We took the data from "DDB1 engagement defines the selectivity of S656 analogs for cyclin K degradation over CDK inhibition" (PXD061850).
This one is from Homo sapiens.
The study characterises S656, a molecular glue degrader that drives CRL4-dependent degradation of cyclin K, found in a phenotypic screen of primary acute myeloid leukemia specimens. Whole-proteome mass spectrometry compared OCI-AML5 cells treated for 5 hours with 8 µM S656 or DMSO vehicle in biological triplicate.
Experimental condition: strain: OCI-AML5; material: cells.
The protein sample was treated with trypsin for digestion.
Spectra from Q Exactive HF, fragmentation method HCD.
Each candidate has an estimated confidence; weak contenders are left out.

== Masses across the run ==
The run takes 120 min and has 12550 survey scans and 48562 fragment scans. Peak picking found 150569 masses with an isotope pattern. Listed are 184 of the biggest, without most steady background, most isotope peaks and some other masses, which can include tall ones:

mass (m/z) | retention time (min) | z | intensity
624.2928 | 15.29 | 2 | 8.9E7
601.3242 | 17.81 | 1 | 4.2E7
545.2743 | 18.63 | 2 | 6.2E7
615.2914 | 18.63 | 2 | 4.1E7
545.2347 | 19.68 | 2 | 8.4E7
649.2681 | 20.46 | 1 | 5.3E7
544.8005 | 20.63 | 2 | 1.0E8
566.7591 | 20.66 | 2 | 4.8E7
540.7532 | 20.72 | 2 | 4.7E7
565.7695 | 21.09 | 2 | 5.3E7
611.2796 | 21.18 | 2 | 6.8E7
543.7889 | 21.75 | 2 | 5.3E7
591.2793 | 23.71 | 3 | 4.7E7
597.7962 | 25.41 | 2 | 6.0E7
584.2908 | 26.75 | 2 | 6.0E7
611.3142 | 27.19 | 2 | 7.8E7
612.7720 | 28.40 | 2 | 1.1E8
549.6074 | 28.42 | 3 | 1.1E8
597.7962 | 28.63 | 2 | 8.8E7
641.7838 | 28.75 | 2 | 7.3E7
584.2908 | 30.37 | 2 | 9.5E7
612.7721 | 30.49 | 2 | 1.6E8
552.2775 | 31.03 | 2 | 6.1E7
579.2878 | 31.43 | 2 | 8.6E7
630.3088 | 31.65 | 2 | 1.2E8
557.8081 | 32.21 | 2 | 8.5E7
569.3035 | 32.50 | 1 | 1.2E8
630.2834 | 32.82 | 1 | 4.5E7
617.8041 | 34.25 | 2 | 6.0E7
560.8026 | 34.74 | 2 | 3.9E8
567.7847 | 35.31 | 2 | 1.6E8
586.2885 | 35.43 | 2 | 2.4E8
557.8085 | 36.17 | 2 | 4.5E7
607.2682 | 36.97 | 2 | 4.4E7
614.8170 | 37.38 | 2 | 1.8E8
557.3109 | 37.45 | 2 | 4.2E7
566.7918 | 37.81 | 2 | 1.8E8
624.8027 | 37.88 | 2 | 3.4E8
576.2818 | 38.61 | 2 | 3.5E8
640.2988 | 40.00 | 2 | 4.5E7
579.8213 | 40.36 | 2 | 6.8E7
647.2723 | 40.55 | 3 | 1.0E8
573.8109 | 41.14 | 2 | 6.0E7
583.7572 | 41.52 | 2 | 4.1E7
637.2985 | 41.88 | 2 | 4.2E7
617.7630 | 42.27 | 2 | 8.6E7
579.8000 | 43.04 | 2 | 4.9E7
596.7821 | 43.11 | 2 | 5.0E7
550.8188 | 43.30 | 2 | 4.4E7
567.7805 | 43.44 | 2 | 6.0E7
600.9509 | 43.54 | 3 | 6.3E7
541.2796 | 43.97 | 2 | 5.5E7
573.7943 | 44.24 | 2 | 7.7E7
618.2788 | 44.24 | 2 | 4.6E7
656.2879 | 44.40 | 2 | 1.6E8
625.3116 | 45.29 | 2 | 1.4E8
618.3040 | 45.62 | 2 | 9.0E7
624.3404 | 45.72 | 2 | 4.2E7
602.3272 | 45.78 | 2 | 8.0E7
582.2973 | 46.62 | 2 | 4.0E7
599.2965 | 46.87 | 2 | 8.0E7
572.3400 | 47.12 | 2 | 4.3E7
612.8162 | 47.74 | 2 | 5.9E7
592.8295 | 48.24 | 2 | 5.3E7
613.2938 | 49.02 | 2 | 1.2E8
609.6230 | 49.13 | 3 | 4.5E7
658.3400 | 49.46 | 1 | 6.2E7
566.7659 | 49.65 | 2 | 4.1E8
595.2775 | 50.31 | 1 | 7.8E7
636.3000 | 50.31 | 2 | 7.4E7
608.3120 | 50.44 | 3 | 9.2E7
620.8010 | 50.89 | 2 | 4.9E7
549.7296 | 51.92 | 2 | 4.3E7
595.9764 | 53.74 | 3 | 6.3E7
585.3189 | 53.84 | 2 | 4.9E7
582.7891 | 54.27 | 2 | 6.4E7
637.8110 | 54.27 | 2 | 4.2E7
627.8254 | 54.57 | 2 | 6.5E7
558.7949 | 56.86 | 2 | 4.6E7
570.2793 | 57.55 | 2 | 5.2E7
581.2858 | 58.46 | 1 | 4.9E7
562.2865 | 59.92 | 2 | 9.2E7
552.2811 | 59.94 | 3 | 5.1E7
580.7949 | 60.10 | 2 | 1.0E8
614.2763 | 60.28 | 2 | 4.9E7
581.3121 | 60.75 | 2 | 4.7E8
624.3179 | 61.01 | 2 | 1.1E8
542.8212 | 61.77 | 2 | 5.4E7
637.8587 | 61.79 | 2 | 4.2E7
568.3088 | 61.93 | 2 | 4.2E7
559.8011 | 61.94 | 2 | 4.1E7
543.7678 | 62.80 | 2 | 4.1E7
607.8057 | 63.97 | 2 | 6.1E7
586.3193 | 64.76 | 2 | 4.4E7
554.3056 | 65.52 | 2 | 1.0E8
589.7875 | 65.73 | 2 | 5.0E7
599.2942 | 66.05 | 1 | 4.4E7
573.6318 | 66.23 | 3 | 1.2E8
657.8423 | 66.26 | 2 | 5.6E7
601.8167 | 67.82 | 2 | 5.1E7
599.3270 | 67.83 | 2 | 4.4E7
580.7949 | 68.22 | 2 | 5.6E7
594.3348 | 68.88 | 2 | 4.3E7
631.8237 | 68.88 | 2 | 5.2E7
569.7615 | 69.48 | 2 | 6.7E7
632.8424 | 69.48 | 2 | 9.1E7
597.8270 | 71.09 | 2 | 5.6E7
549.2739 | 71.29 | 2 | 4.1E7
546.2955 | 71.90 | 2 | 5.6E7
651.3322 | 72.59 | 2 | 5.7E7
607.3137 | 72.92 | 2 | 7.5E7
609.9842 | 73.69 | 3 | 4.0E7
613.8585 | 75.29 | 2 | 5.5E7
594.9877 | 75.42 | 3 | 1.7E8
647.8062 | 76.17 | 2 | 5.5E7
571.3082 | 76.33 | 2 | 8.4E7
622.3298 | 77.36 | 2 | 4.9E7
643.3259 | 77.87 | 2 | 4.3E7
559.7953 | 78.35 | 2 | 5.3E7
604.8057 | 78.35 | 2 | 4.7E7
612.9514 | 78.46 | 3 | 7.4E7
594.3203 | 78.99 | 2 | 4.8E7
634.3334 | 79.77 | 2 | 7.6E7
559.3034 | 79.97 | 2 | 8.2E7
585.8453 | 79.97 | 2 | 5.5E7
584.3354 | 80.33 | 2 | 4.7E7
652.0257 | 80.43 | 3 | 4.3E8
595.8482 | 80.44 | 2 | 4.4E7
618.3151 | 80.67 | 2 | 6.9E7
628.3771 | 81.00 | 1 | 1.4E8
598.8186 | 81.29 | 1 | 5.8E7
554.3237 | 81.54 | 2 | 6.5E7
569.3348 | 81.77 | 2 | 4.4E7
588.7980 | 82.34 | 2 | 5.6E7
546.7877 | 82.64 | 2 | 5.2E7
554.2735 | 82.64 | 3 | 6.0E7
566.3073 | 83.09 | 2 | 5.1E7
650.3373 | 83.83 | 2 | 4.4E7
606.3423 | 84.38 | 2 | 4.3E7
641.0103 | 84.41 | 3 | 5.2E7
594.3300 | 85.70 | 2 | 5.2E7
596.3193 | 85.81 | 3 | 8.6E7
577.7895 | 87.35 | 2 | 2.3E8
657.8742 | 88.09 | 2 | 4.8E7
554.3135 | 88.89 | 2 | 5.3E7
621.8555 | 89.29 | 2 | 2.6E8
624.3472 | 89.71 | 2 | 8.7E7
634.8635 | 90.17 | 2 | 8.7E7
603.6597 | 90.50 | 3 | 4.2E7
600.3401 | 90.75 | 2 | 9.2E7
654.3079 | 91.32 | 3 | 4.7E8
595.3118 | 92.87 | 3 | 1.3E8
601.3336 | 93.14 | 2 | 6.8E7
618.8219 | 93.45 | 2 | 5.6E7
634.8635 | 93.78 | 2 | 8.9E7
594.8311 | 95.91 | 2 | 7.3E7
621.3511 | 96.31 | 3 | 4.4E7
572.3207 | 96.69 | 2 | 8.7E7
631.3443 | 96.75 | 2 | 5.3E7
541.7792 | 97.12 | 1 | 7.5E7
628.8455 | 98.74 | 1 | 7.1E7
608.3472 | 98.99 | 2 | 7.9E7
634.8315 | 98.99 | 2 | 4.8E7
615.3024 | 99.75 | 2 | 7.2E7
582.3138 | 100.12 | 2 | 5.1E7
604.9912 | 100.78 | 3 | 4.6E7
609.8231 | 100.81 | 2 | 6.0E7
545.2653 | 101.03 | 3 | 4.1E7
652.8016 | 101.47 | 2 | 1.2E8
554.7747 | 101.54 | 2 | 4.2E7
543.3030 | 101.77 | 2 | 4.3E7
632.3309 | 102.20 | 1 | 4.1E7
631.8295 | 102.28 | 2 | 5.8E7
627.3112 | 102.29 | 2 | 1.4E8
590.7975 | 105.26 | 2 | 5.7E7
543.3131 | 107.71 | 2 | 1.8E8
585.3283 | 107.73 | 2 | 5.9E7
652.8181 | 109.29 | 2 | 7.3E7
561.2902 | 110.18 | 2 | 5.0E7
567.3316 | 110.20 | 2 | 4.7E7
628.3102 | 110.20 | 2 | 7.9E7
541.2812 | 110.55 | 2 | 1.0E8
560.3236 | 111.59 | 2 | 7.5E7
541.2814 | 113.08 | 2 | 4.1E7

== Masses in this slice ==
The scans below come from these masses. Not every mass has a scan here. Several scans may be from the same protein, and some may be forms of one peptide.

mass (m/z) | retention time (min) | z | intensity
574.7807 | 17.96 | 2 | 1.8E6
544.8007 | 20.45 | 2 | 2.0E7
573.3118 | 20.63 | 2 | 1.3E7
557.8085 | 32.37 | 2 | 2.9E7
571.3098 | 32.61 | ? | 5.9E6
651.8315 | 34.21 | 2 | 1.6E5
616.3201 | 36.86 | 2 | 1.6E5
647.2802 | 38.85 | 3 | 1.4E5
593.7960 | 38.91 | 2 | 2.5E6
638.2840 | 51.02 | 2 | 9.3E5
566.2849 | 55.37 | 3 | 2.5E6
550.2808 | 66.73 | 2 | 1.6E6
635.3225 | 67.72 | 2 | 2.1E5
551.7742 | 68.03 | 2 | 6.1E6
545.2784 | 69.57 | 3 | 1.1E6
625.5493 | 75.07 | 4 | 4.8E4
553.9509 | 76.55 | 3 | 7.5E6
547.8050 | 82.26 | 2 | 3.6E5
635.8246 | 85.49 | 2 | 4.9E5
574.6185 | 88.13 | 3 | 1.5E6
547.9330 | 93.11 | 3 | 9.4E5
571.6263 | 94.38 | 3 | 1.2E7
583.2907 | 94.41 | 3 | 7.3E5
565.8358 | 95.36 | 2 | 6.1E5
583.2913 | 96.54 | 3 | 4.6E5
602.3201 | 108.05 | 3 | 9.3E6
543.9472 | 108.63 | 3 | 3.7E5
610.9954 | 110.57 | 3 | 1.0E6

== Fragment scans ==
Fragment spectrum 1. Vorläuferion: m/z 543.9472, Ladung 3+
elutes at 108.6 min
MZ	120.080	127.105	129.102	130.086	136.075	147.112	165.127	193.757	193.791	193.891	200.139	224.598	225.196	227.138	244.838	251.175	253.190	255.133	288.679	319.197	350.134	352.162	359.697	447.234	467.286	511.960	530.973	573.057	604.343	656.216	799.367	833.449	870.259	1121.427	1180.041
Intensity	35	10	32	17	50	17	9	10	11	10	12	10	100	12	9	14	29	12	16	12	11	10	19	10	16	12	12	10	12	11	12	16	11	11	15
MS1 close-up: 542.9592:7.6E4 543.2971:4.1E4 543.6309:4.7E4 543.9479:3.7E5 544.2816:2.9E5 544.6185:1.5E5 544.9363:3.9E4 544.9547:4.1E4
Best candidate: (+26.02)-LIVDHNIADYMTAK (90%)
Assigned peaks: 129.10 [y(1)-H2O], 130.09 [y(1)-NH3], 136.08 [imm(Y)], 147.11 [y(1)], 200.14 [y(2)-H2O], 225.20 [a(2)], 253.19 [b(2)], 319.20 [y(3)], 350.13 [int ADY], 352.16 [int VDH], 359.70 [b(6)++], 467.29 [b(4)], 604.34 [b(5)], 799.37 [y(7)]

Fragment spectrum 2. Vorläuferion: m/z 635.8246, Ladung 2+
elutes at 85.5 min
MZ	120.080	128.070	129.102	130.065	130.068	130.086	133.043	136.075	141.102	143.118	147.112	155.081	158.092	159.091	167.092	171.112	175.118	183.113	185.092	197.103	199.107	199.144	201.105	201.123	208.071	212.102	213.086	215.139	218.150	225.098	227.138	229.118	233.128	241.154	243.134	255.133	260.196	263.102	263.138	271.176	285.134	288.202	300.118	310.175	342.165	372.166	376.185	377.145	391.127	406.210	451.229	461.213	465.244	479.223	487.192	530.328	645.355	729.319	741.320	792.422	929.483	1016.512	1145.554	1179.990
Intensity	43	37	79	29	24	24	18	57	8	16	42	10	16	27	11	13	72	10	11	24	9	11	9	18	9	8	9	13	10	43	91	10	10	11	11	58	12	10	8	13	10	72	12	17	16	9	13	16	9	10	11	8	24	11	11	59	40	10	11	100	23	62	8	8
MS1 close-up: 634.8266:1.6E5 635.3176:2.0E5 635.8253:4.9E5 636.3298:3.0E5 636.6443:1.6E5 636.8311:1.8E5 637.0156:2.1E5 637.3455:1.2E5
Best candidate: (+26.02)-VESHFDLELR (90%)
Assigned peaks: 120.08 [imm(F)], 158.09 [y(1)-NH3], 175.12 [y(1)], 197.10 [int SH-CO], 201.12 [int DL-CO], 215.14 [int LE-CO], 225.10 [int SH], 227.14 [a(2)], 229.12 [int DL], 243.13 [int LE], 255.13 [b(2)], 263.10 [int FD], 271.18 [y(2)-NH3], 285.13 [int HF], 288.20 [y(2)], 342.17 [b(3)], 372.17 [int SHF], 376.19 [int FDL], 451.23 [a(4)], 461.21 [b(4)-H2O], 465.24 [y(7)++], 479.22 [b(4)], 487.19 [int SHFD], 530.33 [y(4)], 645.36 [y(5)], 741.32 [b(6)], 792.42 [y(6)], 929.48 [y(7)], 1016.51 [y(8)], 1145.55 [y(9)]

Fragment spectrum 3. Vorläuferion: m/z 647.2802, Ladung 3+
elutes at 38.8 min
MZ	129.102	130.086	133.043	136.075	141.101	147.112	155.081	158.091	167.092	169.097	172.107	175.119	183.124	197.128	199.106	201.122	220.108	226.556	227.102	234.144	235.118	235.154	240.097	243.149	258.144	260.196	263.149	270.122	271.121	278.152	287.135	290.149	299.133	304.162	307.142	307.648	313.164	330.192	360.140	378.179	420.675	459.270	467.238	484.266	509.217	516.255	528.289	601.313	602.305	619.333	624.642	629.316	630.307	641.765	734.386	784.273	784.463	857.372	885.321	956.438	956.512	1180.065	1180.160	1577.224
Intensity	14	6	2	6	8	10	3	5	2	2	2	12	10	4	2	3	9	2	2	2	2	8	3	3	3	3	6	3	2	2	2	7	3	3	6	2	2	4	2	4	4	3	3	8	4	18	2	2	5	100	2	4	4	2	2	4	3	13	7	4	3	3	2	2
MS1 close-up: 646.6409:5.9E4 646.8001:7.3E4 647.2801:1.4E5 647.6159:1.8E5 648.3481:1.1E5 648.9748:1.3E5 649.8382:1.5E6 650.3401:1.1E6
Best candidate: (+26.02)-KGSSNNQDVVTC(+57.02)DMAC(+57.02)K (30%)
Assigned peaks: 129.10 [y(1)-H2O], 130.09 [y(1)-NH3], 133.04 [imm(C(cam))], 147.11 [y(1)], 299.13 [b(6)-NH3++], 307.14 [y(2)], 307.65 [b(6)++], 378.18 [y(3)], 420.68 [b(8)-NH3++], 509.22 [y(4)], 784.27 [y(6)], 857.37 [b(8)], 885.32 [y(7)], 956.44 [b(9)]

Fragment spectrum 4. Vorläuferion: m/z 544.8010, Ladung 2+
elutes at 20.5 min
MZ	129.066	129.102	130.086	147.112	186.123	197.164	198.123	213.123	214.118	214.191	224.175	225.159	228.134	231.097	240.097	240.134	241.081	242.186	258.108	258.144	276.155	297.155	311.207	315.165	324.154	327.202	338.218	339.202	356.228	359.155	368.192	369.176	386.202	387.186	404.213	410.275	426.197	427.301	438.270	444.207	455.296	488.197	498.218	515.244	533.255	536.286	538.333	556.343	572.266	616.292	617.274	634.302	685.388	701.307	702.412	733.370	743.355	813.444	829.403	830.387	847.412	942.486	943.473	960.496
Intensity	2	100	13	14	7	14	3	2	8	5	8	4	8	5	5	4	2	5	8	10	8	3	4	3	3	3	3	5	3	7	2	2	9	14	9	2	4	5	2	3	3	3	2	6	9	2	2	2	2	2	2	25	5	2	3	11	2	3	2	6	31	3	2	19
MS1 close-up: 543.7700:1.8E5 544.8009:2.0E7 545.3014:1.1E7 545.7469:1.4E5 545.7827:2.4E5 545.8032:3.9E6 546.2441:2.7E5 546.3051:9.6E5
Best candidate: KLNVTEQEK (99%)
Assigned peaks: 129.10 [y(1)-H2O], 130.09 [y(1)-NH3], 147.11 [y(1)], 186.12 [int NV-CO], 214.12 [int NV], 214.19 [a(2)], 224.18 [b(2)-H2O], 225.16 [b(2)-NH3], 228.13 [int LN], 231.10 [int TE], 240.10 [int EQ-H2O], 242.19 [b(2)], 258.11 [int EQ], 258.14 [y(2)-H2O], 276.16 [y(2)], 297.16 [int NVT-H2O], 315.17 [int NVT], 327.20 [int LNV], 338.22 [b(3)-H2O], 339.20 [b(3)-NH3], 356.23 [b(3)], 359.16 [int TEQ], 386.20 [y(3)-H2O], 387.19 [y(3)-NH3], 404.21 [y(3)], 427.30 [a(4)], 438.27 [b(4)-NH3], 444.21 [int NVTE], 455.30 [b(4)], 488.20 [int TEQE], 515.24 [y(4)-H2O], 533.26 [y(4)], 536.29 [p-NH3++], 538.33 [b(5)-H2O], 556.34 [b(5)], 616.29 [y(5)-H2O], 617.27 [y(5)-NH3], 634.30 [y(5)], 685.39 [b(6)], 733.37 [y(6)], 813.44 [b(7)], 829.40 [y(7)-H2O], 830.39 [y(7)-NH3], 847.41 [y(7)], 942.49 [b(8)], 943.47 [y(8)-NH3], 960.50 [y(8)]

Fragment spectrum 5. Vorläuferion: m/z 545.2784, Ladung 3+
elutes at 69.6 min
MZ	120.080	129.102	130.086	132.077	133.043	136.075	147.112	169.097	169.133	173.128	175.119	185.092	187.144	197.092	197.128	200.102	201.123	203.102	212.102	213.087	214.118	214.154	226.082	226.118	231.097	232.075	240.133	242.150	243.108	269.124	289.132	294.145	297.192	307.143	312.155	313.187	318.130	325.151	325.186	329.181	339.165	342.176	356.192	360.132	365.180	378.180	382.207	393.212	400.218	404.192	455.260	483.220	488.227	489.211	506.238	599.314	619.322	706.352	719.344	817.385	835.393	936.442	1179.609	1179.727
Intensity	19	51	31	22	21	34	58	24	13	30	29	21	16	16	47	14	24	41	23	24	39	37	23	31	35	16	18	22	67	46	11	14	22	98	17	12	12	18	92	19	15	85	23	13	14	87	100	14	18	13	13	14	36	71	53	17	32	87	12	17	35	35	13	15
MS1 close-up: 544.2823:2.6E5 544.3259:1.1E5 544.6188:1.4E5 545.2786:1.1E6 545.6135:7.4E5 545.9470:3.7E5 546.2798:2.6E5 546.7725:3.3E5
Best candidate: VNQIGSVTESLQAC(+57.02)K (70%); or VNQIGSVTESIQAC(+57.02)K (25%)
Mass alone cannot separate the I and L versions.
Assigned peaks, assuming the first: 129.10 [y(1)-H2O], 130.09 [y(1)-NH3], 133.04 [imm(C(cam))], 147.11 [y(1)], 197.09 [b(2)-NH3], 214.12 [b(2)], 289.13 [y(2)-H2O], 307.14 [y(2)], 313.19 [int LQA], 318.13 [int TES], 325.15 [b(3)-NH3], 329.18 [int SLQ], 342.18 [b(3)], 356.19 [int NQI], 360.13 [int QAC(+57.02)], 378.18 [y(3)], 400.22 [int SLQA], 455.26 [b(4)], 488.23 [y(4)-H2O], 489.21 [y(4)-NH3], 506.24 [y(4)], 599.31 [b(6)], 619.32 [y(5)], 706.35 [y(6)], 817.39 [y(7)-H2O], 835.39 [y(7)], 936.44 [y(8)]

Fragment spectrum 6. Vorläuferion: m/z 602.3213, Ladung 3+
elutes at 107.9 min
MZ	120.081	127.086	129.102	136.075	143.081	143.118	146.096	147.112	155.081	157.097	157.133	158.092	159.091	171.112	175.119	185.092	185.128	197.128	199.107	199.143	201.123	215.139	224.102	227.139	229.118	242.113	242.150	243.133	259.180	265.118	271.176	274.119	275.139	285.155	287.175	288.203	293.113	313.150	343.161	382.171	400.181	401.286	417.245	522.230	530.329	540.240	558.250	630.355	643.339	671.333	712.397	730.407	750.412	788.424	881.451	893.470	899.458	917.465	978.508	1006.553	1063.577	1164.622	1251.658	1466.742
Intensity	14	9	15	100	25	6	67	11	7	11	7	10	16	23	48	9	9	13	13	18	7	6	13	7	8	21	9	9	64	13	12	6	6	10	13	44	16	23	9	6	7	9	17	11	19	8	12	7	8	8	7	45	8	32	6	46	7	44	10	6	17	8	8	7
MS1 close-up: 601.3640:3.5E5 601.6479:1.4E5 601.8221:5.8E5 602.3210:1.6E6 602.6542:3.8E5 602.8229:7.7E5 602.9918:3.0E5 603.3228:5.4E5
Best candidate: AAVPSGASTGIYEALELR (99%)
Assigned peaks: 136.08 [imm(Y)], 143.08 [b(2)], 158.09 [y(1)-NH3], 175.12 [y(1)], 224.10 [int PSG-H2O], 242.11 [int PSG], 242.15 [b(3)], 271.18 [y(2)-NH3], 288.20 [y(2)], 313.15 [int PSGA], 400.18 [int PSGAS], 417.25 [y(3)], 530.33 [y(4)], 712.40 [y(6)-H2O], 730.41 [y(6)], 893.47 [y(7)], 1006.55 [y(8)], 1063.58 [y(9)], 1164.62 [y(10)], 1251.66 [y(11)], 1466.74 [y(14)]

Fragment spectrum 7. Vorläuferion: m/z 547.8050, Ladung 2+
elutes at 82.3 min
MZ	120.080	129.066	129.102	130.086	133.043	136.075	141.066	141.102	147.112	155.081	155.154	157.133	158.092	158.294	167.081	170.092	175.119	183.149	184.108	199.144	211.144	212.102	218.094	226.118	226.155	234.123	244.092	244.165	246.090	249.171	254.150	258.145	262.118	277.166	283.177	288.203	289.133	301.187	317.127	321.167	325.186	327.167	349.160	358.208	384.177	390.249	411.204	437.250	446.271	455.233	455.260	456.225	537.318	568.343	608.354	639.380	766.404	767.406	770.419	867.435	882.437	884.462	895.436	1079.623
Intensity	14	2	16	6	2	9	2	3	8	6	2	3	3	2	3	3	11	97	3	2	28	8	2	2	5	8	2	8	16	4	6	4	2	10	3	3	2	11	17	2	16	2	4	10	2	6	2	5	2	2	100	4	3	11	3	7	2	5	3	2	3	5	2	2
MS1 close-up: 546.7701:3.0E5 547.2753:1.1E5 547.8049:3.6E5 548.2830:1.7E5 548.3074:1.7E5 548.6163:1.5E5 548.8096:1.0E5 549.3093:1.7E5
Best candidate: (+26.02)-ALNMAIPGGPK (85%)
Assigned peaks: 129.10 [y(1)-H2O], 130.09 [y(1)-NH3], 147.11 [y(1)], 155.08 [int PG], 183.15 [a(2)], 211.14 [b(2)], 212.10 [int PGG], 218.09 [int NM-CO], 226.16 [y(2)-H2O], 244.17 [y(2)], 246.09 [int NM], 283.18 [y(3)-H2O], 301.19 [y(3)], 317.13 [int NMA], 325.19 [b(3)], 358.21 [y(4)], 455.26 [y(5)], 456.23 [b(4)], 568.34 [y(6)], 639.38 [y(7)], 770.42 [y(8)], 867.44 [y(9)-NH3], 884.46 [y(9)]

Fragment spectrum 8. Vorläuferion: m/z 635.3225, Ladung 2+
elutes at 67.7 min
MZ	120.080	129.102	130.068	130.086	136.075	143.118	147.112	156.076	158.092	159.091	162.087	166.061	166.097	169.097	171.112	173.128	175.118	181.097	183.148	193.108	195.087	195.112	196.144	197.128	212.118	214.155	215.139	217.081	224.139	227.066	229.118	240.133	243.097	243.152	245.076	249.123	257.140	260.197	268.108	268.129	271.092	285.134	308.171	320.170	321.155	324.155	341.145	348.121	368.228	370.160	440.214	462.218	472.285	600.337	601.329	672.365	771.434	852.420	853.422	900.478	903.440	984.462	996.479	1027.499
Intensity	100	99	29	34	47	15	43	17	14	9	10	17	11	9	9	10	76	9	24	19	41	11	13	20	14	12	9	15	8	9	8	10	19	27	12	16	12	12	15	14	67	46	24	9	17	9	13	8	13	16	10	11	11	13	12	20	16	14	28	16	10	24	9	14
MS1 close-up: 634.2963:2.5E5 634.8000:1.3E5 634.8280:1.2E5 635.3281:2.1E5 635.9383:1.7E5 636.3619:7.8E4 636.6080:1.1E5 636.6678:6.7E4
Best candidate: (+26.02)-EDVEVAESPLR (85%)
Assigned peaks: 158.09 [y(1)-NH3], 175.12 [y(1)], 243.10 [a(2)], 271.09 [b(2)], 368.23 [y(3)-NH3], 370.16 [b(3)], 472.29 [y(4)], 601.33 [y(5)], 672.37 [y(6)], 771.43 [y(7)], 900.48 [y(8)]

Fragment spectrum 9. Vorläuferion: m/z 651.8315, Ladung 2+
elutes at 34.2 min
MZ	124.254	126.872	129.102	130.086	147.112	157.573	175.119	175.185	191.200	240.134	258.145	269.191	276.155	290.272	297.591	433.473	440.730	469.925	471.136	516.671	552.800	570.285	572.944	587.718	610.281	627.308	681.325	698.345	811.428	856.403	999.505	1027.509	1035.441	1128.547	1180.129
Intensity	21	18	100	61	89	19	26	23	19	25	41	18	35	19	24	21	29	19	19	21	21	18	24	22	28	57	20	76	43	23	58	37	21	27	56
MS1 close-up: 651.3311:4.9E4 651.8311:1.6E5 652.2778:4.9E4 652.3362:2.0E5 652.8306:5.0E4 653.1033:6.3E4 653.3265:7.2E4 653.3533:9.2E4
Best candidate: (+26.02)-IDRTDAISEEK (85%)
Assigned peaks: 129.10 [y(1)-H2O], 130.09 [y(1)-NH3], 147.11 [y(1)], 258.15 [y(2)-H2O], 276.16 [y(2)], 440.73 [b(8)-H2O++], 610.28 [b(5)-NH3], 627.31 [b(5)], 681.33 [b(6)-NH3], 698.35 [b(6)], 811.43 [b(7)], 999.51 [a(9)], 1027.51 [b(9)]

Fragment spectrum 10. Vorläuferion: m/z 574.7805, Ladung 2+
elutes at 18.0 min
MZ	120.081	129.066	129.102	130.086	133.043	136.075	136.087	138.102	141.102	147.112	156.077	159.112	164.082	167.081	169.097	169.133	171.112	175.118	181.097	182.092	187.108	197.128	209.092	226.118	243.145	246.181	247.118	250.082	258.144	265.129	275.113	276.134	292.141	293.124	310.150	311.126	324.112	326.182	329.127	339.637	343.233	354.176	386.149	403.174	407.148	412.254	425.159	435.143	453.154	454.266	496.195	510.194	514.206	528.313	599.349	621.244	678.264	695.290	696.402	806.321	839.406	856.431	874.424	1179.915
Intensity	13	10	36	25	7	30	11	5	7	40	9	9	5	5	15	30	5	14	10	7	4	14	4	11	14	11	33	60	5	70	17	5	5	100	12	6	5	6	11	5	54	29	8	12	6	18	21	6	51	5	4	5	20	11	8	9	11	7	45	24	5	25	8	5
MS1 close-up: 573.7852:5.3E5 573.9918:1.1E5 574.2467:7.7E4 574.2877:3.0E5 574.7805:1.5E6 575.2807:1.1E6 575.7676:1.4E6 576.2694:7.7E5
Best candidate: (+26.02)-EHC(+57.02)PAGQPVK (80%)
Assigned peaks: 129.07 [int AG], 129.10 [y(1)-H2O], 130.09 [y(1)-NH3], 133.04 [imm(C(cam))], 141.10 [int PA-CO], 147.11 [y(1)], 169.10 [int PA], 169.13 [int PV-CO], 197.13 [int PV], 226.12 [int QP], 246.18 [y(2)], 265.13 [a(2)], 275.11 [b(2)-H2O], 293.12 [b(2)], 311.13 [b(5)++], 329.13 [int C(+57.02)PA], 339.64 [b(6)++], 343.23 [y(3)], 354.18 [int PAGQ], 386.15 [int C(+57.02)PAG], 425.16 [a(3)], 435.14 [b(3)-H2O], 453.15 [b(3)], 454.27 [y(4)-NH3], 528.31 [y(5)], 599.35 [y(6)], 621.24 [b(5)], 678.26 [b(6)], 696.40 [y(7)], 806.32 [b(7)], 839.41 [y(8)-NH3], 856.43 [y(8)]

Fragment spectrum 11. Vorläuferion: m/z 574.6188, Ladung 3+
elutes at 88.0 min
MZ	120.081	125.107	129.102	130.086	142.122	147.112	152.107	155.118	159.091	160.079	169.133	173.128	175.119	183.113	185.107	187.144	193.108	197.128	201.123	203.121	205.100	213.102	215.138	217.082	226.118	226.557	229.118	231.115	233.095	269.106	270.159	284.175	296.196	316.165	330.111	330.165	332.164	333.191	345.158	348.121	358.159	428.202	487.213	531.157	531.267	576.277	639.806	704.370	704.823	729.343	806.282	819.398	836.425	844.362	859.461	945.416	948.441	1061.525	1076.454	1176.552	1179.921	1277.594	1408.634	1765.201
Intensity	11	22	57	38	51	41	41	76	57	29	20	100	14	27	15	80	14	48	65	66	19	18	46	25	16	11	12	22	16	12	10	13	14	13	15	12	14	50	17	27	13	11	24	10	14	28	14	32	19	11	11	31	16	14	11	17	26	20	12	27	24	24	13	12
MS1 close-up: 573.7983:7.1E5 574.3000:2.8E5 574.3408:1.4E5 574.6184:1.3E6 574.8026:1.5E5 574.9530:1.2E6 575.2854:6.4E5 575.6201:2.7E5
Best candidate: LTVMTDLEDKNEWK (99%)
Assigned peaks: 129.10 [y(1)-H2O], 130.09 [y(1)-NH3], 147.11 [y(1)], 159.09 [imm(W)], 187.14 [a(2)], 197.13 [b(2)-H2O], 215.14 [b(2)], 296.20 [b(3)-H2O], 316.17 [y(2)-NH3], 330.11 [int MTD-H2O], 330.17 [int TDL], 332.16 [int TVM], 333.19 [y(2)], 348.12 [int MTD], 358.16 [int DLE], 487.21 [int EDKN], 531.27 [y(8)++], 576.28 [y(4)], 704.37 [y(5)], 704.82 [y(11)++], 819.40 [y(6)], 948.44 [y(7)], 1061.53 [y(8)], 1176.55 [y(9)], 1277.59 [y(10)], 1408.63 [y(11)]

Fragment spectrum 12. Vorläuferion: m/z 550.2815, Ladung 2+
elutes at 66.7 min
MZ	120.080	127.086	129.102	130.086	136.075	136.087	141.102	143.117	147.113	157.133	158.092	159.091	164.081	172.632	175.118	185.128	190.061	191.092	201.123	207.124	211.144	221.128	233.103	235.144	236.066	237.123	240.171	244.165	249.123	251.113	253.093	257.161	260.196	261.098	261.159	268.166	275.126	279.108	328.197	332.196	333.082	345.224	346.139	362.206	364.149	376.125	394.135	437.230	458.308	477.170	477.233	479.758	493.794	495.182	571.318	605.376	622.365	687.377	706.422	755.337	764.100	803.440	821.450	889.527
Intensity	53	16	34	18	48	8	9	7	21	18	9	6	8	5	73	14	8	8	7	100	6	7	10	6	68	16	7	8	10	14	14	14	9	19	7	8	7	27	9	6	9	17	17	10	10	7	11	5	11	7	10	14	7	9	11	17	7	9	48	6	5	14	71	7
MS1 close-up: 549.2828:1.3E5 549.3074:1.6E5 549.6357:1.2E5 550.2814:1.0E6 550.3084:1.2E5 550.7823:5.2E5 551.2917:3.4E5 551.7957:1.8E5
Best candidate: (+26.02)-DHDTFLAVR (90%)
Assigned peaks: 120.08 [imm(F)], 157.13 [int LA-CO], 158.09 [y(1)-NH3], 175.12 [y(1)], 185.13 [int LA], 221.13 [int TF-CO], 249.12 [int TF], 251.11 [a(2)], 253.09 [int HD], 257.16 [y(2)-NH3], 261.10 [b(2)-H2O], 261.16 [int FL], 279.11 [b(2)], 328.20 [y(3)-NH3], 332.20 [int FLA], 345.22 [y(3)], 346.14 [int DTF-H2O], 362.21 [int TFL], 364.15 [int DTF], 376.13 [b(3)-H2O], 394.14 [b(3)], 458.31 [y(4)], 477.17 [b(4)-H2O], 477.23 [int DTFL], 479.76 [y(8)++], 495.18 [b(4)], 605.38 [y(5)], 706.42 [y(6)], 755.34 [b(6)], 803.44 [y(7)-H2O], 821.45 [y(7)]

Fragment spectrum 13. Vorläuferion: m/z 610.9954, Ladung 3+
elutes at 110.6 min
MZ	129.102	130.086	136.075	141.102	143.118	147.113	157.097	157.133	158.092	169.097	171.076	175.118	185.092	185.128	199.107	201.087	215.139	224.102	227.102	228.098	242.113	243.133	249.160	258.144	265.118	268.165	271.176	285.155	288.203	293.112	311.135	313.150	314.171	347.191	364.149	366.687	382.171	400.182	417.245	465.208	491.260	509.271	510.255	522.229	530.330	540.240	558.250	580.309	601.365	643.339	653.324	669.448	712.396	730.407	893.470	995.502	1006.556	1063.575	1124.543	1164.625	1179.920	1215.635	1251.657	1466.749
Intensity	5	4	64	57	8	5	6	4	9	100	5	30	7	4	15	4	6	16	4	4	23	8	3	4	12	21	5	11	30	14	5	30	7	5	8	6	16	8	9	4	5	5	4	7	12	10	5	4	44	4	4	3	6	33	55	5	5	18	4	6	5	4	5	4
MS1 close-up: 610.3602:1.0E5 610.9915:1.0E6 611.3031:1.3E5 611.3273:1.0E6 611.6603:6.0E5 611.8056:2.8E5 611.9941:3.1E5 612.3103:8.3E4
Against scan 6, this peptide measures about 26.02 Da heavier. Shared peaks include that scan's y(4), y(6), y(7), y(8), y(9), y(10), y(11) and y(14). Shifted by that mass: scan 6's b(3) to 268.17.
Best candidate: (+26.02)-AAVPSGASTGIYEALELR (85%)
Assigned peaks: 136.08 [imm(Y)], 141.10 [a(2)], 157.10 [int PS-CO], 157.13 [int AL-CO], 158.09 [y(1)-NH3], 169.10 [b(2)], 175.12 [y(1)], 185.09 [int PS], 185.13 [int AL], 201.09 [int EA], 215.14 [int LE-CO], 224.10 [int PSG-H2O], 242.11 [int PSG], 243.13 [int LE], 265.12 [int YE-CO], 268.17 [b(3)], 271.18 [y(2)-NH3], 288.20 [y(2)], 293.11 [int YE], 313.15 [int PSGA], 314.17 [int EAL], 364.15 [int YEA], 400.18 [int PSGAS], 417.25 [y(3)], 491.26 [b(6)-H2O], 509.27 [b(6)], 530.33 [y(4)], 580.31 [b(7)], 601.37 [y(5)], 712.40 [y(6)-H2O], 730.41 [y(6)], 893.47 [y(7)], 1006.56 [y(8)], 1063.58 [y(9)], 1164.63 [y(10)], 1251.66 [y(11)], 1466.75 [y(14)]

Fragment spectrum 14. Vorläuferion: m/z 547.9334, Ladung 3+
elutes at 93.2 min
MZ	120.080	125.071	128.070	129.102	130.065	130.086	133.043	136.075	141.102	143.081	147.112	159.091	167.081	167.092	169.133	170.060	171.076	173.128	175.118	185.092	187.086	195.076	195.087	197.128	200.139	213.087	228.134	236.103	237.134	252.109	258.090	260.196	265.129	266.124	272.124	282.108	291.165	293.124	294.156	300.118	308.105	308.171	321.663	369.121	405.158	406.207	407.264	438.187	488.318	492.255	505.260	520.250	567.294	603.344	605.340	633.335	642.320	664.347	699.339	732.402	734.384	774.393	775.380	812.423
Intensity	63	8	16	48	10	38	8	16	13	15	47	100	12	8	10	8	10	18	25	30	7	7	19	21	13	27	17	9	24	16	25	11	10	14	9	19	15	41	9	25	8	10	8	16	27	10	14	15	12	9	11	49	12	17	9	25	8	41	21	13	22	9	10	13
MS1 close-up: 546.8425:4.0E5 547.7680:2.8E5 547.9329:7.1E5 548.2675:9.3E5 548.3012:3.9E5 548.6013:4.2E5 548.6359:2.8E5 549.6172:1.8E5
Best candidate: (+26.02)-EGSIWNHQPC(+57.02)FLK (85%)
Assigned peaks: 120.08 [imm(F)], 128.07 [a(1)], 129.10 [y(1)-H2O], 130.09 [y(1)-NH3], 133.04 [imm(C(cam))], 147.11 [y(1)], 159.09 [imm(W)], 185.09 [a(2)], 195.08 [b(2)-H2O], 213.09 [b(2)], 260.20 [y(2)], 272.12 [a(3)], 282.11 [b(3)-H2O], 300.12 [b(3)], 405.16 [int PC(+57.02)F], 407.26 [y(3)], 438.19 [int WNH], 567.29 [y(4)], 664.35 [y(5)], 775.38 [y(6)-NH3]

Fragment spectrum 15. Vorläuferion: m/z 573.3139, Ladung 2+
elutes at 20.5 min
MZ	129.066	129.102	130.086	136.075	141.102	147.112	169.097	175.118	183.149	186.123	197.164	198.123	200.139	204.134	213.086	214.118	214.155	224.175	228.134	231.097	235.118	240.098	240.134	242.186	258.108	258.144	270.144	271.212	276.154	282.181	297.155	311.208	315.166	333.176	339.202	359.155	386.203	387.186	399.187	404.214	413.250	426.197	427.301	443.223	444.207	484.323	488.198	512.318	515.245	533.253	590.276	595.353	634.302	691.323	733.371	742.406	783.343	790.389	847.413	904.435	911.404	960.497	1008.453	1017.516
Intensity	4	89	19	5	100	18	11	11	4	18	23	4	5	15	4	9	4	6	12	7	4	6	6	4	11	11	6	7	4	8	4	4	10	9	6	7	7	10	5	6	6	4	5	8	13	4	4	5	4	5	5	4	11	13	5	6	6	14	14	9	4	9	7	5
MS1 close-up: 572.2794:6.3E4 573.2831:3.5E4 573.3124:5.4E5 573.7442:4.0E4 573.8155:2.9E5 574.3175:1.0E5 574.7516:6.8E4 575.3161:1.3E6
Against scan 4, this peptide measures about 57.03 Da heavier. Recurring here: scan 4's y(1), y(2), y(3), y(4), y(5), y(6), y(7) and y(8). Moved by the same mass: that scan's b(3) to 413.25, b(4) to 512.32, b(6) to 742.41.
Best candidate: (+57.02)-KLNVTEQEK (70%); or K(+57.02)LNVTEQEK (5%)
The site of the modification is ambiguous.
Assigned peaks, assuming the first: 129.10 [y(1)-H2O], 130.09 [y(1)-NH3], 147.11 [y(1)], 186.12 [b(1)], 258.14 [y(2)-H2O], 271.21 [a(2)], 276.15 [y(2)], 282.18 [b(2)-NH3], 297.16 [int NVT-H2O], 315.17 [int NVT], 359.16 [int TEQ], 386.20 [y(3)-H2O], 387.19 [y(3)-NH3], 404.21 [y(3)], 413.25 [b(3)], 444.21 [int NVTE], 484.32 [a(4)], 488.20 [int TEQE], 512.32 [b(4)], 515.25 [y(4)-H2O], 533.25 [y(4)], 595.35 [b(5)-H2O], 634.30 [y(5)], 733.37 [y(6)], 742.41 [b(6)], 847.41 [y(7)], 960.50 [y(8)]

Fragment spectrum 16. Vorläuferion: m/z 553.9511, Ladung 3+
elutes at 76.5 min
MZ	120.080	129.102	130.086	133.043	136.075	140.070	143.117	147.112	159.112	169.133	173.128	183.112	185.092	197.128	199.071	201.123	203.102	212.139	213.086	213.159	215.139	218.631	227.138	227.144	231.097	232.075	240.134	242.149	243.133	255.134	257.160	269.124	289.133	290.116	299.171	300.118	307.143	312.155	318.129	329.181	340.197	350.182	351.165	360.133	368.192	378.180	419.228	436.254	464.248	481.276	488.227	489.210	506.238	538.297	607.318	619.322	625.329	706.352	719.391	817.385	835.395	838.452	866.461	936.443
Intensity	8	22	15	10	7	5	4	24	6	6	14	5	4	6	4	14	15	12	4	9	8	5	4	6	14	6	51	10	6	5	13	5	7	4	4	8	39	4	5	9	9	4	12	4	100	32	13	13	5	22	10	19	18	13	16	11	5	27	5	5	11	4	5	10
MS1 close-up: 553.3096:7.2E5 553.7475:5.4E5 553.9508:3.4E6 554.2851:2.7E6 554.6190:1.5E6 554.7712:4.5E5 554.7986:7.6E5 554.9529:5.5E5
Best candidate: (+26.02)-VNQIGSVTESLQAC(+57.02)K (70%); or (+26.02)-VNQIGSVTESIQAC(+57.02)K (15%)
Mass alone cannot separate the I and L versions.
Assigned peaks, assuming the first: 129.10 [y(1)-H2O], 130.09 [y(1)-NH3], 133.04 [imm(C(cam))], 147.11 [y(1)], 173.13 [int VT-CO], 183.11 [int VT-H2O], 201.12 [int VT], 203.10 [int TE-CO], 212.14 [a(2)], 213.09 [int TE-H2O], 231.10 [int TE], 232.08 [int AC(+57.02)], 240.13 [b(2)], 242.15 [int QI], 289.13 [y(2)-H2O], 290.12 [y(2)-NH3], 299.17 [int QIG], 300.12 [int TES-H2O], 307.14 [y(2)], 318.13 [int TES], 329.18 [int SLQ], 340.20 [a(3)], 350.18 [b(3)-H2O], 351.17 [b(3)-NH3], 360.13 [int QAC(+57.02)], 368.19 [b(3)], 378.18 [y(3)], 464.25 [b(4)-NH3], 481.28 [b(4)], 488.23 [y(4)-H2O], 489.21 [y(4)-NH3], 506.24 [y(4)], 538.30 [b(5)], 607.32 [b(6)-H2O], 619.32 [y(5)], 625.33 [b(6)], 706.35 [y(6)], 817.39 [y(7)-H2O], 835.40 [y(7)], 936.44 [y(8)]

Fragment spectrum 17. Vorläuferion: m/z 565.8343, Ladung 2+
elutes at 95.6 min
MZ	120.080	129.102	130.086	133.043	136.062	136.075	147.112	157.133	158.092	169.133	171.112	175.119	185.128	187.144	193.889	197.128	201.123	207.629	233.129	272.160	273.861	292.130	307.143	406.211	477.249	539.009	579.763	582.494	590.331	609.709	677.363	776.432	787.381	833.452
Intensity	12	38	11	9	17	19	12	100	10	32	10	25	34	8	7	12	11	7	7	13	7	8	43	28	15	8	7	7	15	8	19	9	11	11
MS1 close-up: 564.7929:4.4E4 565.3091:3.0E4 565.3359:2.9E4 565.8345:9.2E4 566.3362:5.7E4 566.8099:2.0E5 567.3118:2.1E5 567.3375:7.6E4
Best candidate: AILGVSLAVC(+57.02)K (99%)
Assigned peaks: 129.10 [y(1)-H2O], 130.09 [y(1)-NH3], 133.04 [imm(C(cam))], 147.11 [y(1)], 157.13 [a(2)], 171.11 [int LG], 185.13 [b(2)], 201.12 [int SL], 272.16 [int SLA], 307.14 [y(2)], 406.21 [y(3)], 477.25 [y(4)], 590.33 [y(5)], 677.36 [y(6)], 776.43 [y(7)], 833.45 [y(8)]

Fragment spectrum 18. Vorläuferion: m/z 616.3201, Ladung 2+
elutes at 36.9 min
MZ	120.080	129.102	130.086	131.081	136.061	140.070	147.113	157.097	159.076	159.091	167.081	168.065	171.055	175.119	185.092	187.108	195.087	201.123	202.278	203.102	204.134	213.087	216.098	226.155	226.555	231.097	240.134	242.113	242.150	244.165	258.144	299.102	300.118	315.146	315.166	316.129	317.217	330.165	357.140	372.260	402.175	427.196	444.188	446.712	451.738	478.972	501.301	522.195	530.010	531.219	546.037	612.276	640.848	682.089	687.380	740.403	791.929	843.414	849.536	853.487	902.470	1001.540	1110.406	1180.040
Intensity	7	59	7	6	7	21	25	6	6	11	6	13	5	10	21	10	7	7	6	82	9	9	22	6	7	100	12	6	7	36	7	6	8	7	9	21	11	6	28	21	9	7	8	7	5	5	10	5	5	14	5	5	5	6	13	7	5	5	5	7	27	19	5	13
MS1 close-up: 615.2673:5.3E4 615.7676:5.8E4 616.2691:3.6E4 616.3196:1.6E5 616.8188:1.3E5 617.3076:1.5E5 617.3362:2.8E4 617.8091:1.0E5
Best candidate: TEVSQWEKPK (99%)
Assigned peaks: 129.10 [y(1)-H2O], 130.09 [y(1)-NH3], 147.11 [y(1)], 159.09 [imm(W)], 187.11 [int VS], 203.10 [a(2)], 213.09 [b(2)-H2O], 216.10 [int SQ], 226.16 [y(2)-H2O], 231.10 [b(2)], 240.13 [int EK-H2O], 244.17 [y(2)], 258.14 [int EK], 315.15 [int QW], 315.17 [int VSQ], 316.13 [int WE], 330.17 [b(3)], 372.26 [y(3)], 402.18 [int SQW], 444.19 [int QWE], 451.74 [y(7)++], 501.30 [y(4)], 531.22 [int SQWE], 687.38 [y(5)], 902.47 [y(7)], 1001.54 [y(8)]

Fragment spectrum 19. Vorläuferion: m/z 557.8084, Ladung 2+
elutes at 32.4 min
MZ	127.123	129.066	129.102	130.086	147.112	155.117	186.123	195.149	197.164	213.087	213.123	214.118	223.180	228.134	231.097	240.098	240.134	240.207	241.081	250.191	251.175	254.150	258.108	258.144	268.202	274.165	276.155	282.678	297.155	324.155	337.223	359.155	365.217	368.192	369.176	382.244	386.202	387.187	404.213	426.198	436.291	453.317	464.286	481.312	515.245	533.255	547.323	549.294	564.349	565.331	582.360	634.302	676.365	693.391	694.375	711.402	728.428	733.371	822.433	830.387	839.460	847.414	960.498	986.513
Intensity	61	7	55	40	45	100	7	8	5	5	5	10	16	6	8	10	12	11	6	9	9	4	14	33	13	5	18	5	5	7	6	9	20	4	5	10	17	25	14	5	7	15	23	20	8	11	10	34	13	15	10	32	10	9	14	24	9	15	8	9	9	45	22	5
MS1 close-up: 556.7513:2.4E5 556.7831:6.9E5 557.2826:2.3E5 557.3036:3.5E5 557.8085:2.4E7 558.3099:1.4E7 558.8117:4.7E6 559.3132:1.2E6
Relative to scan 4, this peptide measures about 26.01 Da heavier. Recurring here: that scan's y(1), y(2), y(3), y(4), y(5), y(6), y(7) and y(8). Shifted by that mass: that scan's b(2) to 268.20, b(3) to 382.24, b(4) to 481.31, b(5) to 582.36, b(6) to 711.40.
Best candidate: (+26.02)-KLNVTEQEK (90%)
Assigned peaks: 127.12 [a(1)], 129.10 [y(1)-H2O], 130.09 [y(1)-NH3], 147.11 [y(1)], 155.12 [b(1)], 186.12 [int NV-CO], 213.09 [int TE-H2O], 214.12 [int NV], 228.13 [int LN], 231.10 [int TE], 240.10 [int EQ-H2O], 240.21 [a(2)], 250.19 [b(2)-H2O], 251.18 [b(2)-NH3], 258.11 [int EQ], 258.14 [y(2)-H2O], 268.20 [b(2)], 276.16 [y(2)], 282.68 [b(5)-H2O++], 359.16 [int TEQ], 365.22 [b(3)-NH3], 382.24 [b(3)], 386.20 [y(3)-H2O], 387.19 [y(3)-NH3], 404.21 [y(3)], 453.32 [a(4)], 464.29 [b(4)-NH3], 481.31 [b(4)], 515.25 [y(4)-H2O], 533.26 [y(4)], 549.29 [p-NH3++], 564.35 [b(5)-H2O], 565.33 [b(5)-NH3], 582.36 [b(5)], 634.30 [y(5)], 693.39 [b(6)-H2O], 694.38 [b(6)-NH3], 711.40 [b(6)], 733.37 [y(6)], 822.43 [b(7)-NH3], 830.39 [y(7)-NH3], 839.46 [b(7)], 847.41 [y(7)], 960.50 [y(8)]

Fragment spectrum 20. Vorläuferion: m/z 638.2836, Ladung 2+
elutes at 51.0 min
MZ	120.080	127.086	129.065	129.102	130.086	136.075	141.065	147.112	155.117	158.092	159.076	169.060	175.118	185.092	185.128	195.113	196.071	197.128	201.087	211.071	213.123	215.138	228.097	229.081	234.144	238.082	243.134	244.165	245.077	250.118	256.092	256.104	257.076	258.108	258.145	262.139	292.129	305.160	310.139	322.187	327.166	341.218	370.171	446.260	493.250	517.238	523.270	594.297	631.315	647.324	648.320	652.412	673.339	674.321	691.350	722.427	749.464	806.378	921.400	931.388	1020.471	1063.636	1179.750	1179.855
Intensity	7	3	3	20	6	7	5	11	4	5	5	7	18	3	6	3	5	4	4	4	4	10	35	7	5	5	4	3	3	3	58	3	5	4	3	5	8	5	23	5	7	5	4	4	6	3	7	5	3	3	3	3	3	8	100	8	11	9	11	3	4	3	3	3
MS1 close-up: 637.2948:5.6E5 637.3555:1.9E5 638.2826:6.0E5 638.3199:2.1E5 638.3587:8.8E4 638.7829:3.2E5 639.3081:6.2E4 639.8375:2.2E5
Best candidate: (+26.02)-DNVDDPTGNFR (85%)
Assigned peaks: 120.08 [imm(F)], 141.07 [int TG-H2O], 158.09 [y(1)-NH3], 159.08 [int TG], 175.12 [y(1)], 228.10 [a(2)], 238.08 [b(2)-H2O], 256.09 [b(2)], 305.16 [y(2)-NH3], 322.19 [y(2)], 327.17 [a(3)], 370.17 [int PTGN], 493.25 [y(4)], 517.24 [int PTGNF], 594.30 [y(5)], 673.34 [y(6)-H2O], 674.32 [y(6)-NH3], 691.35 [y(6)], 806.38 [y(7)], 921.40 [y(8)], 1020.47 [y(9)]

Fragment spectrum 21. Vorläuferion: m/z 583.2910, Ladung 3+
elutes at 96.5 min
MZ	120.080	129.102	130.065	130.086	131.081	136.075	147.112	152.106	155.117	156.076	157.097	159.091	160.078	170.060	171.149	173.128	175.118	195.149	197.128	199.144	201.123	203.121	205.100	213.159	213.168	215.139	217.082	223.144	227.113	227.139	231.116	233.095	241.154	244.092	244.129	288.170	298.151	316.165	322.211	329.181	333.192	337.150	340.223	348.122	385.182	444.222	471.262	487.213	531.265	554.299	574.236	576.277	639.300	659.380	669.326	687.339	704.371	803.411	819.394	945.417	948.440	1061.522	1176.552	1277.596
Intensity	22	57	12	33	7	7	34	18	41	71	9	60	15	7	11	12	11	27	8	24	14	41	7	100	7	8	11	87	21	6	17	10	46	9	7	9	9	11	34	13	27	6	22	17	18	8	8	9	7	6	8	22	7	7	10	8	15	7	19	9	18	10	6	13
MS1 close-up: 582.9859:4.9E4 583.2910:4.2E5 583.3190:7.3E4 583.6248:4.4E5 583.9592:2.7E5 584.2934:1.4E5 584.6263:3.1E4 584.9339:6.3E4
Relative to scan 11, the neutral mass is about 26.02 Da heavier. Recurring here: that scan's y(4), y(5), y(6), y(7), y(8), y(8)++, y(9) and y(10). Moved by the same mass: scan 11's b(2) to 241.15.
Best candidate: (+26.02)-LTVMTDLEDKNEWK (85%)
Assigned peaks: 129.10 [y(1)-H2O], 130.09 [y(1)-NH3], 147.11 [y(1)], 159.09 [imm(W)], 173.13 [int TV-CO], 201.12 [int TV], 203.12 [int VM-CO], 205.10 [int MT-CO], 213.16 [a(2)], 217.08 [int TD], 223.14 [b(2)-H2O], 231.12 [int VM], 233.10 [int MT], 241.15 [b(2)], 244.09 [int NE], 244.13 [int DK], 316.17 [y(2)-NH3], 322.21 [b(3)-H2O], 333.19 [y(2)], 340.22 [b(3)], 348.12 [int MTD], 444.22 [y(3)-H2O], 471.26 [b(4)], 487.21 [int EDKN], 531.27 [y(8)++], 554.30 [b(5)-H2O], 576.28 [y(4)], 639.30 [y(10)++], 669.33 [b(6)-H2O], 687.34 [b(6)], 704.37 [y(5)], 819.39 [y(6)], 948.44 [y(7)], 1061.52 [y(8)], 1176.55 [y(9)], 1277.60 [y(10)]

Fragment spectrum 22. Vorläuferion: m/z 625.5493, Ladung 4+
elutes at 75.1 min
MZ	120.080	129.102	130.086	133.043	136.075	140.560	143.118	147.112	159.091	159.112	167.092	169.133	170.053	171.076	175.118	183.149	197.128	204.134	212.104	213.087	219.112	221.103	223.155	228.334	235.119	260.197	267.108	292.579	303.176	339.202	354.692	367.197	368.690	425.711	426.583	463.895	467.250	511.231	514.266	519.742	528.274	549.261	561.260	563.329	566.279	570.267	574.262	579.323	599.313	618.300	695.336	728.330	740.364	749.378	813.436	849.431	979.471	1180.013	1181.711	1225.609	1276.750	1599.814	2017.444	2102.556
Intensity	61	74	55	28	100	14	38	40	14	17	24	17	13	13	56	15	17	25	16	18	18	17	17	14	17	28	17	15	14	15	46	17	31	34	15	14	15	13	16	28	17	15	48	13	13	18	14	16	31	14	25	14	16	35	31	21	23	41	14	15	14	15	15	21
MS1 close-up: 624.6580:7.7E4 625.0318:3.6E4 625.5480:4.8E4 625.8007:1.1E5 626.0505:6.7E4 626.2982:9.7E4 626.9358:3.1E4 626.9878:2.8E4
Best candidate: LREEAHNMGTIHMSEIC(+57.02)TELK (99%)
Assigned peaks: 129.10 [y(1)-H2O], 130.09 [y(1)-NH3], 133.04 [imm(C(cam))], 147.11 [y(1)], 260.20 [y(2)], 368.69 [b(6)++], 425.71 [b(7)++], 463.90 [b(12)+++], 511.23 [b(9)-NH3++], 519.74 [b(9)++], 528.27 [b(4)], 561.26 [b(10)-H2O++], 570.27 [b(10)++], 599.31 [b(5)], 618.30 [b(11)-NH3++], 695.34 [b(12)++], 979.47 [y(8)]

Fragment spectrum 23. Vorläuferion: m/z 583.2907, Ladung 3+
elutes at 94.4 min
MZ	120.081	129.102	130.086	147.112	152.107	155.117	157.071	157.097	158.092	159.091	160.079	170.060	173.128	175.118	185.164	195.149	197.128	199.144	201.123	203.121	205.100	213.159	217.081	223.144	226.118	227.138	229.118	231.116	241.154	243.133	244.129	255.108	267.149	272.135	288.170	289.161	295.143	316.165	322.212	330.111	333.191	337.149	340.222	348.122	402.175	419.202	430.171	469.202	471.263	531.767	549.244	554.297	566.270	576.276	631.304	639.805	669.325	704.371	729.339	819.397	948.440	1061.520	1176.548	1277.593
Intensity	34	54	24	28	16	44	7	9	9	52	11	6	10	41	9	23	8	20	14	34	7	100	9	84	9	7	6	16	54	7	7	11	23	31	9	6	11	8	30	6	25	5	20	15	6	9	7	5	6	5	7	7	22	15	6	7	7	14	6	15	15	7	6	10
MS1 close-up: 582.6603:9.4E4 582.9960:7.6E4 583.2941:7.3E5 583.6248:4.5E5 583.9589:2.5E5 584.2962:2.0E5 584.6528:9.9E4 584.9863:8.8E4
The same precursor as scan 21, but 2 min earlier. Recurring here: that scan's y(2), y(4), y(5), y(6), y(7), y(8), y(9) and y(10).
Best candidate: (+26.02)-LTVMTDLEDKNEWK (85%)
Assigned peaks: 129.10 [y(1)-H2O], 130.09 [y(1)-NH3], 147.11 [y(1)], 159.09 [imm(W)], 173.13 [int TV-CO], 201.12 [int TV], 203.12 [int VM-CO], 213.16 [a(2)], 217.08 [int TD], 223.14 [b(2)-H2O], 229.12 [int DL], 231.12 [int VM], 241.15 [b(2)], 243.13 [int LE], 244.13 [int DK], 316.17 [y(2)-NH3], 322.21 [b(3)-H2O], 330.11 [int MTD-H2O], 333.19 [y(2)], 340.22 [b(3)], 348.12 [int MTD], 430.17 [int NEW], 471.26 [b(4)], 554.30 [b(5)-H2O], 576.28 [y(4)], 669.33 [b(6)-H2O], 704.37 [y(5)], 819.40 [y(6)], 948.44 [y(7)], 1061.52 [y(8)], 1176.55 [y(9)], 1277.59 [y(10)]

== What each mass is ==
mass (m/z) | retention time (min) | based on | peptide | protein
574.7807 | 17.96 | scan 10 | (+26.02)-EHC(+57.02)PAGQPVK (uncertain) | PRPF8, if the peptide is right
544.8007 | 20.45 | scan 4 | KLNVTEQEK | ENO1
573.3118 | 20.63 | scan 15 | (+57.02)-KLNVTEQEK (uncertain) | ENO1, if the peptide is right
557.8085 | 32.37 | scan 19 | (+26.02)-KLNVTEQEK | ENO1
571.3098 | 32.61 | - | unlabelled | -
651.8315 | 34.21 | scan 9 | (+26.02)-IDRTDAISEEK | SAR1A
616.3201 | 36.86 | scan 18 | TEVSQWEKPK | WAC
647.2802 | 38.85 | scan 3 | (+26.02)-KGSSNNQDVVTC(+57.02)DMAC(+57.02)K (only a guess) | TMEM214, if the peptide is right
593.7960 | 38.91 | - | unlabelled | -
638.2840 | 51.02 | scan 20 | (+26.02)-DNVDDPTGNFR | LMAN2
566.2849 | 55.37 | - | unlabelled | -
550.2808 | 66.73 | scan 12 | (+26.02)-DHDTFLAVR | LMAN2
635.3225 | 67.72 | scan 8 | (+26.02)-EDVEVAESPLR | NUP88
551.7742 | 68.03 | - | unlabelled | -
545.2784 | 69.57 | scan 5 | VNQIGSVTESLQAC(+57.02)K (I or L uncertain) | ENO1 (or a close relative)
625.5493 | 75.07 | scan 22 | LREEAHNMGTIHMSEIC(+57.02)TELK | WAC
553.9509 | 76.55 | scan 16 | (+26.02)-VNQIGSVTESLQAC(+57.02)K (I or L uncertain) | ENO1 (or a close relative)
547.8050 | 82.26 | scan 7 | (+26.02)-ALNMAIPGGPK | PRPF8
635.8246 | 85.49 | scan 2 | (+26.02)-VESHFDLELR | PRPF8
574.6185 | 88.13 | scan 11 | LTVMTDLEDKNEWK | LMAN2
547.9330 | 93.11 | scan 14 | (+26.02)-EGSIWNHQPC(+57.02)FLK | LMAN2
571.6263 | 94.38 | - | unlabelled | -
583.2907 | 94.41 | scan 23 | (+26.02)-LTVMTDLEDKNEWK | LMAN2
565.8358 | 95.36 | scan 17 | AILGVSLAVC(+57.02)K | ENO1 (or a close relative)
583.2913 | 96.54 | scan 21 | (+26.02)-LTVMTDLEDKNEWK | LMAN2
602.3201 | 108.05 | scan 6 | AAVPSGASTGIYEALELR | ENO1 (or a close relative)
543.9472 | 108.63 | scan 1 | (+26.02)-LIVDHNIADYMTAK | PRPF8
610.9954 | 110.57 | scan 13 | (+26.02)-AAVPSGASTGIYEALELR | ENO1 (or a close relative)

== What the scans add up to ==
- Scans 1, 2 and 7: 3 peptides of Pre-mRNA-processing-splicing factor 8 (PRPF8, Q6P2Q9). These scans cover residues 268-278, 677-686 and 999-1012 of its 2335 residues. Scan 10 may belong here too.
- Scans 4, 5, 6, 13, 16, 17 and 19: 4 peptides of Alpha-enolase (ENO1, P06733). These scans cover residues 33-50, 81-89, 110-120 and 344-358 of its 434 residues. 3 of the peptides could also come from a close relative. Scan 15 may belong here too.
- Scans 11, 12, 14, 20, 21 and 23: 4 peptides of Vesicular integral-membrane protein VIP36 (LMAN2, Q12907). These scans cover residues 98-110, 210-218, 224-237 and 304-314 of its 356 residues.
- Scans 18 and 22: 2 peptides of WW domain-containing adapter protein with coiled-coil (WAC, Q9BTA9). These scans cover residues 152-161 and 586-606 of its 647 residues.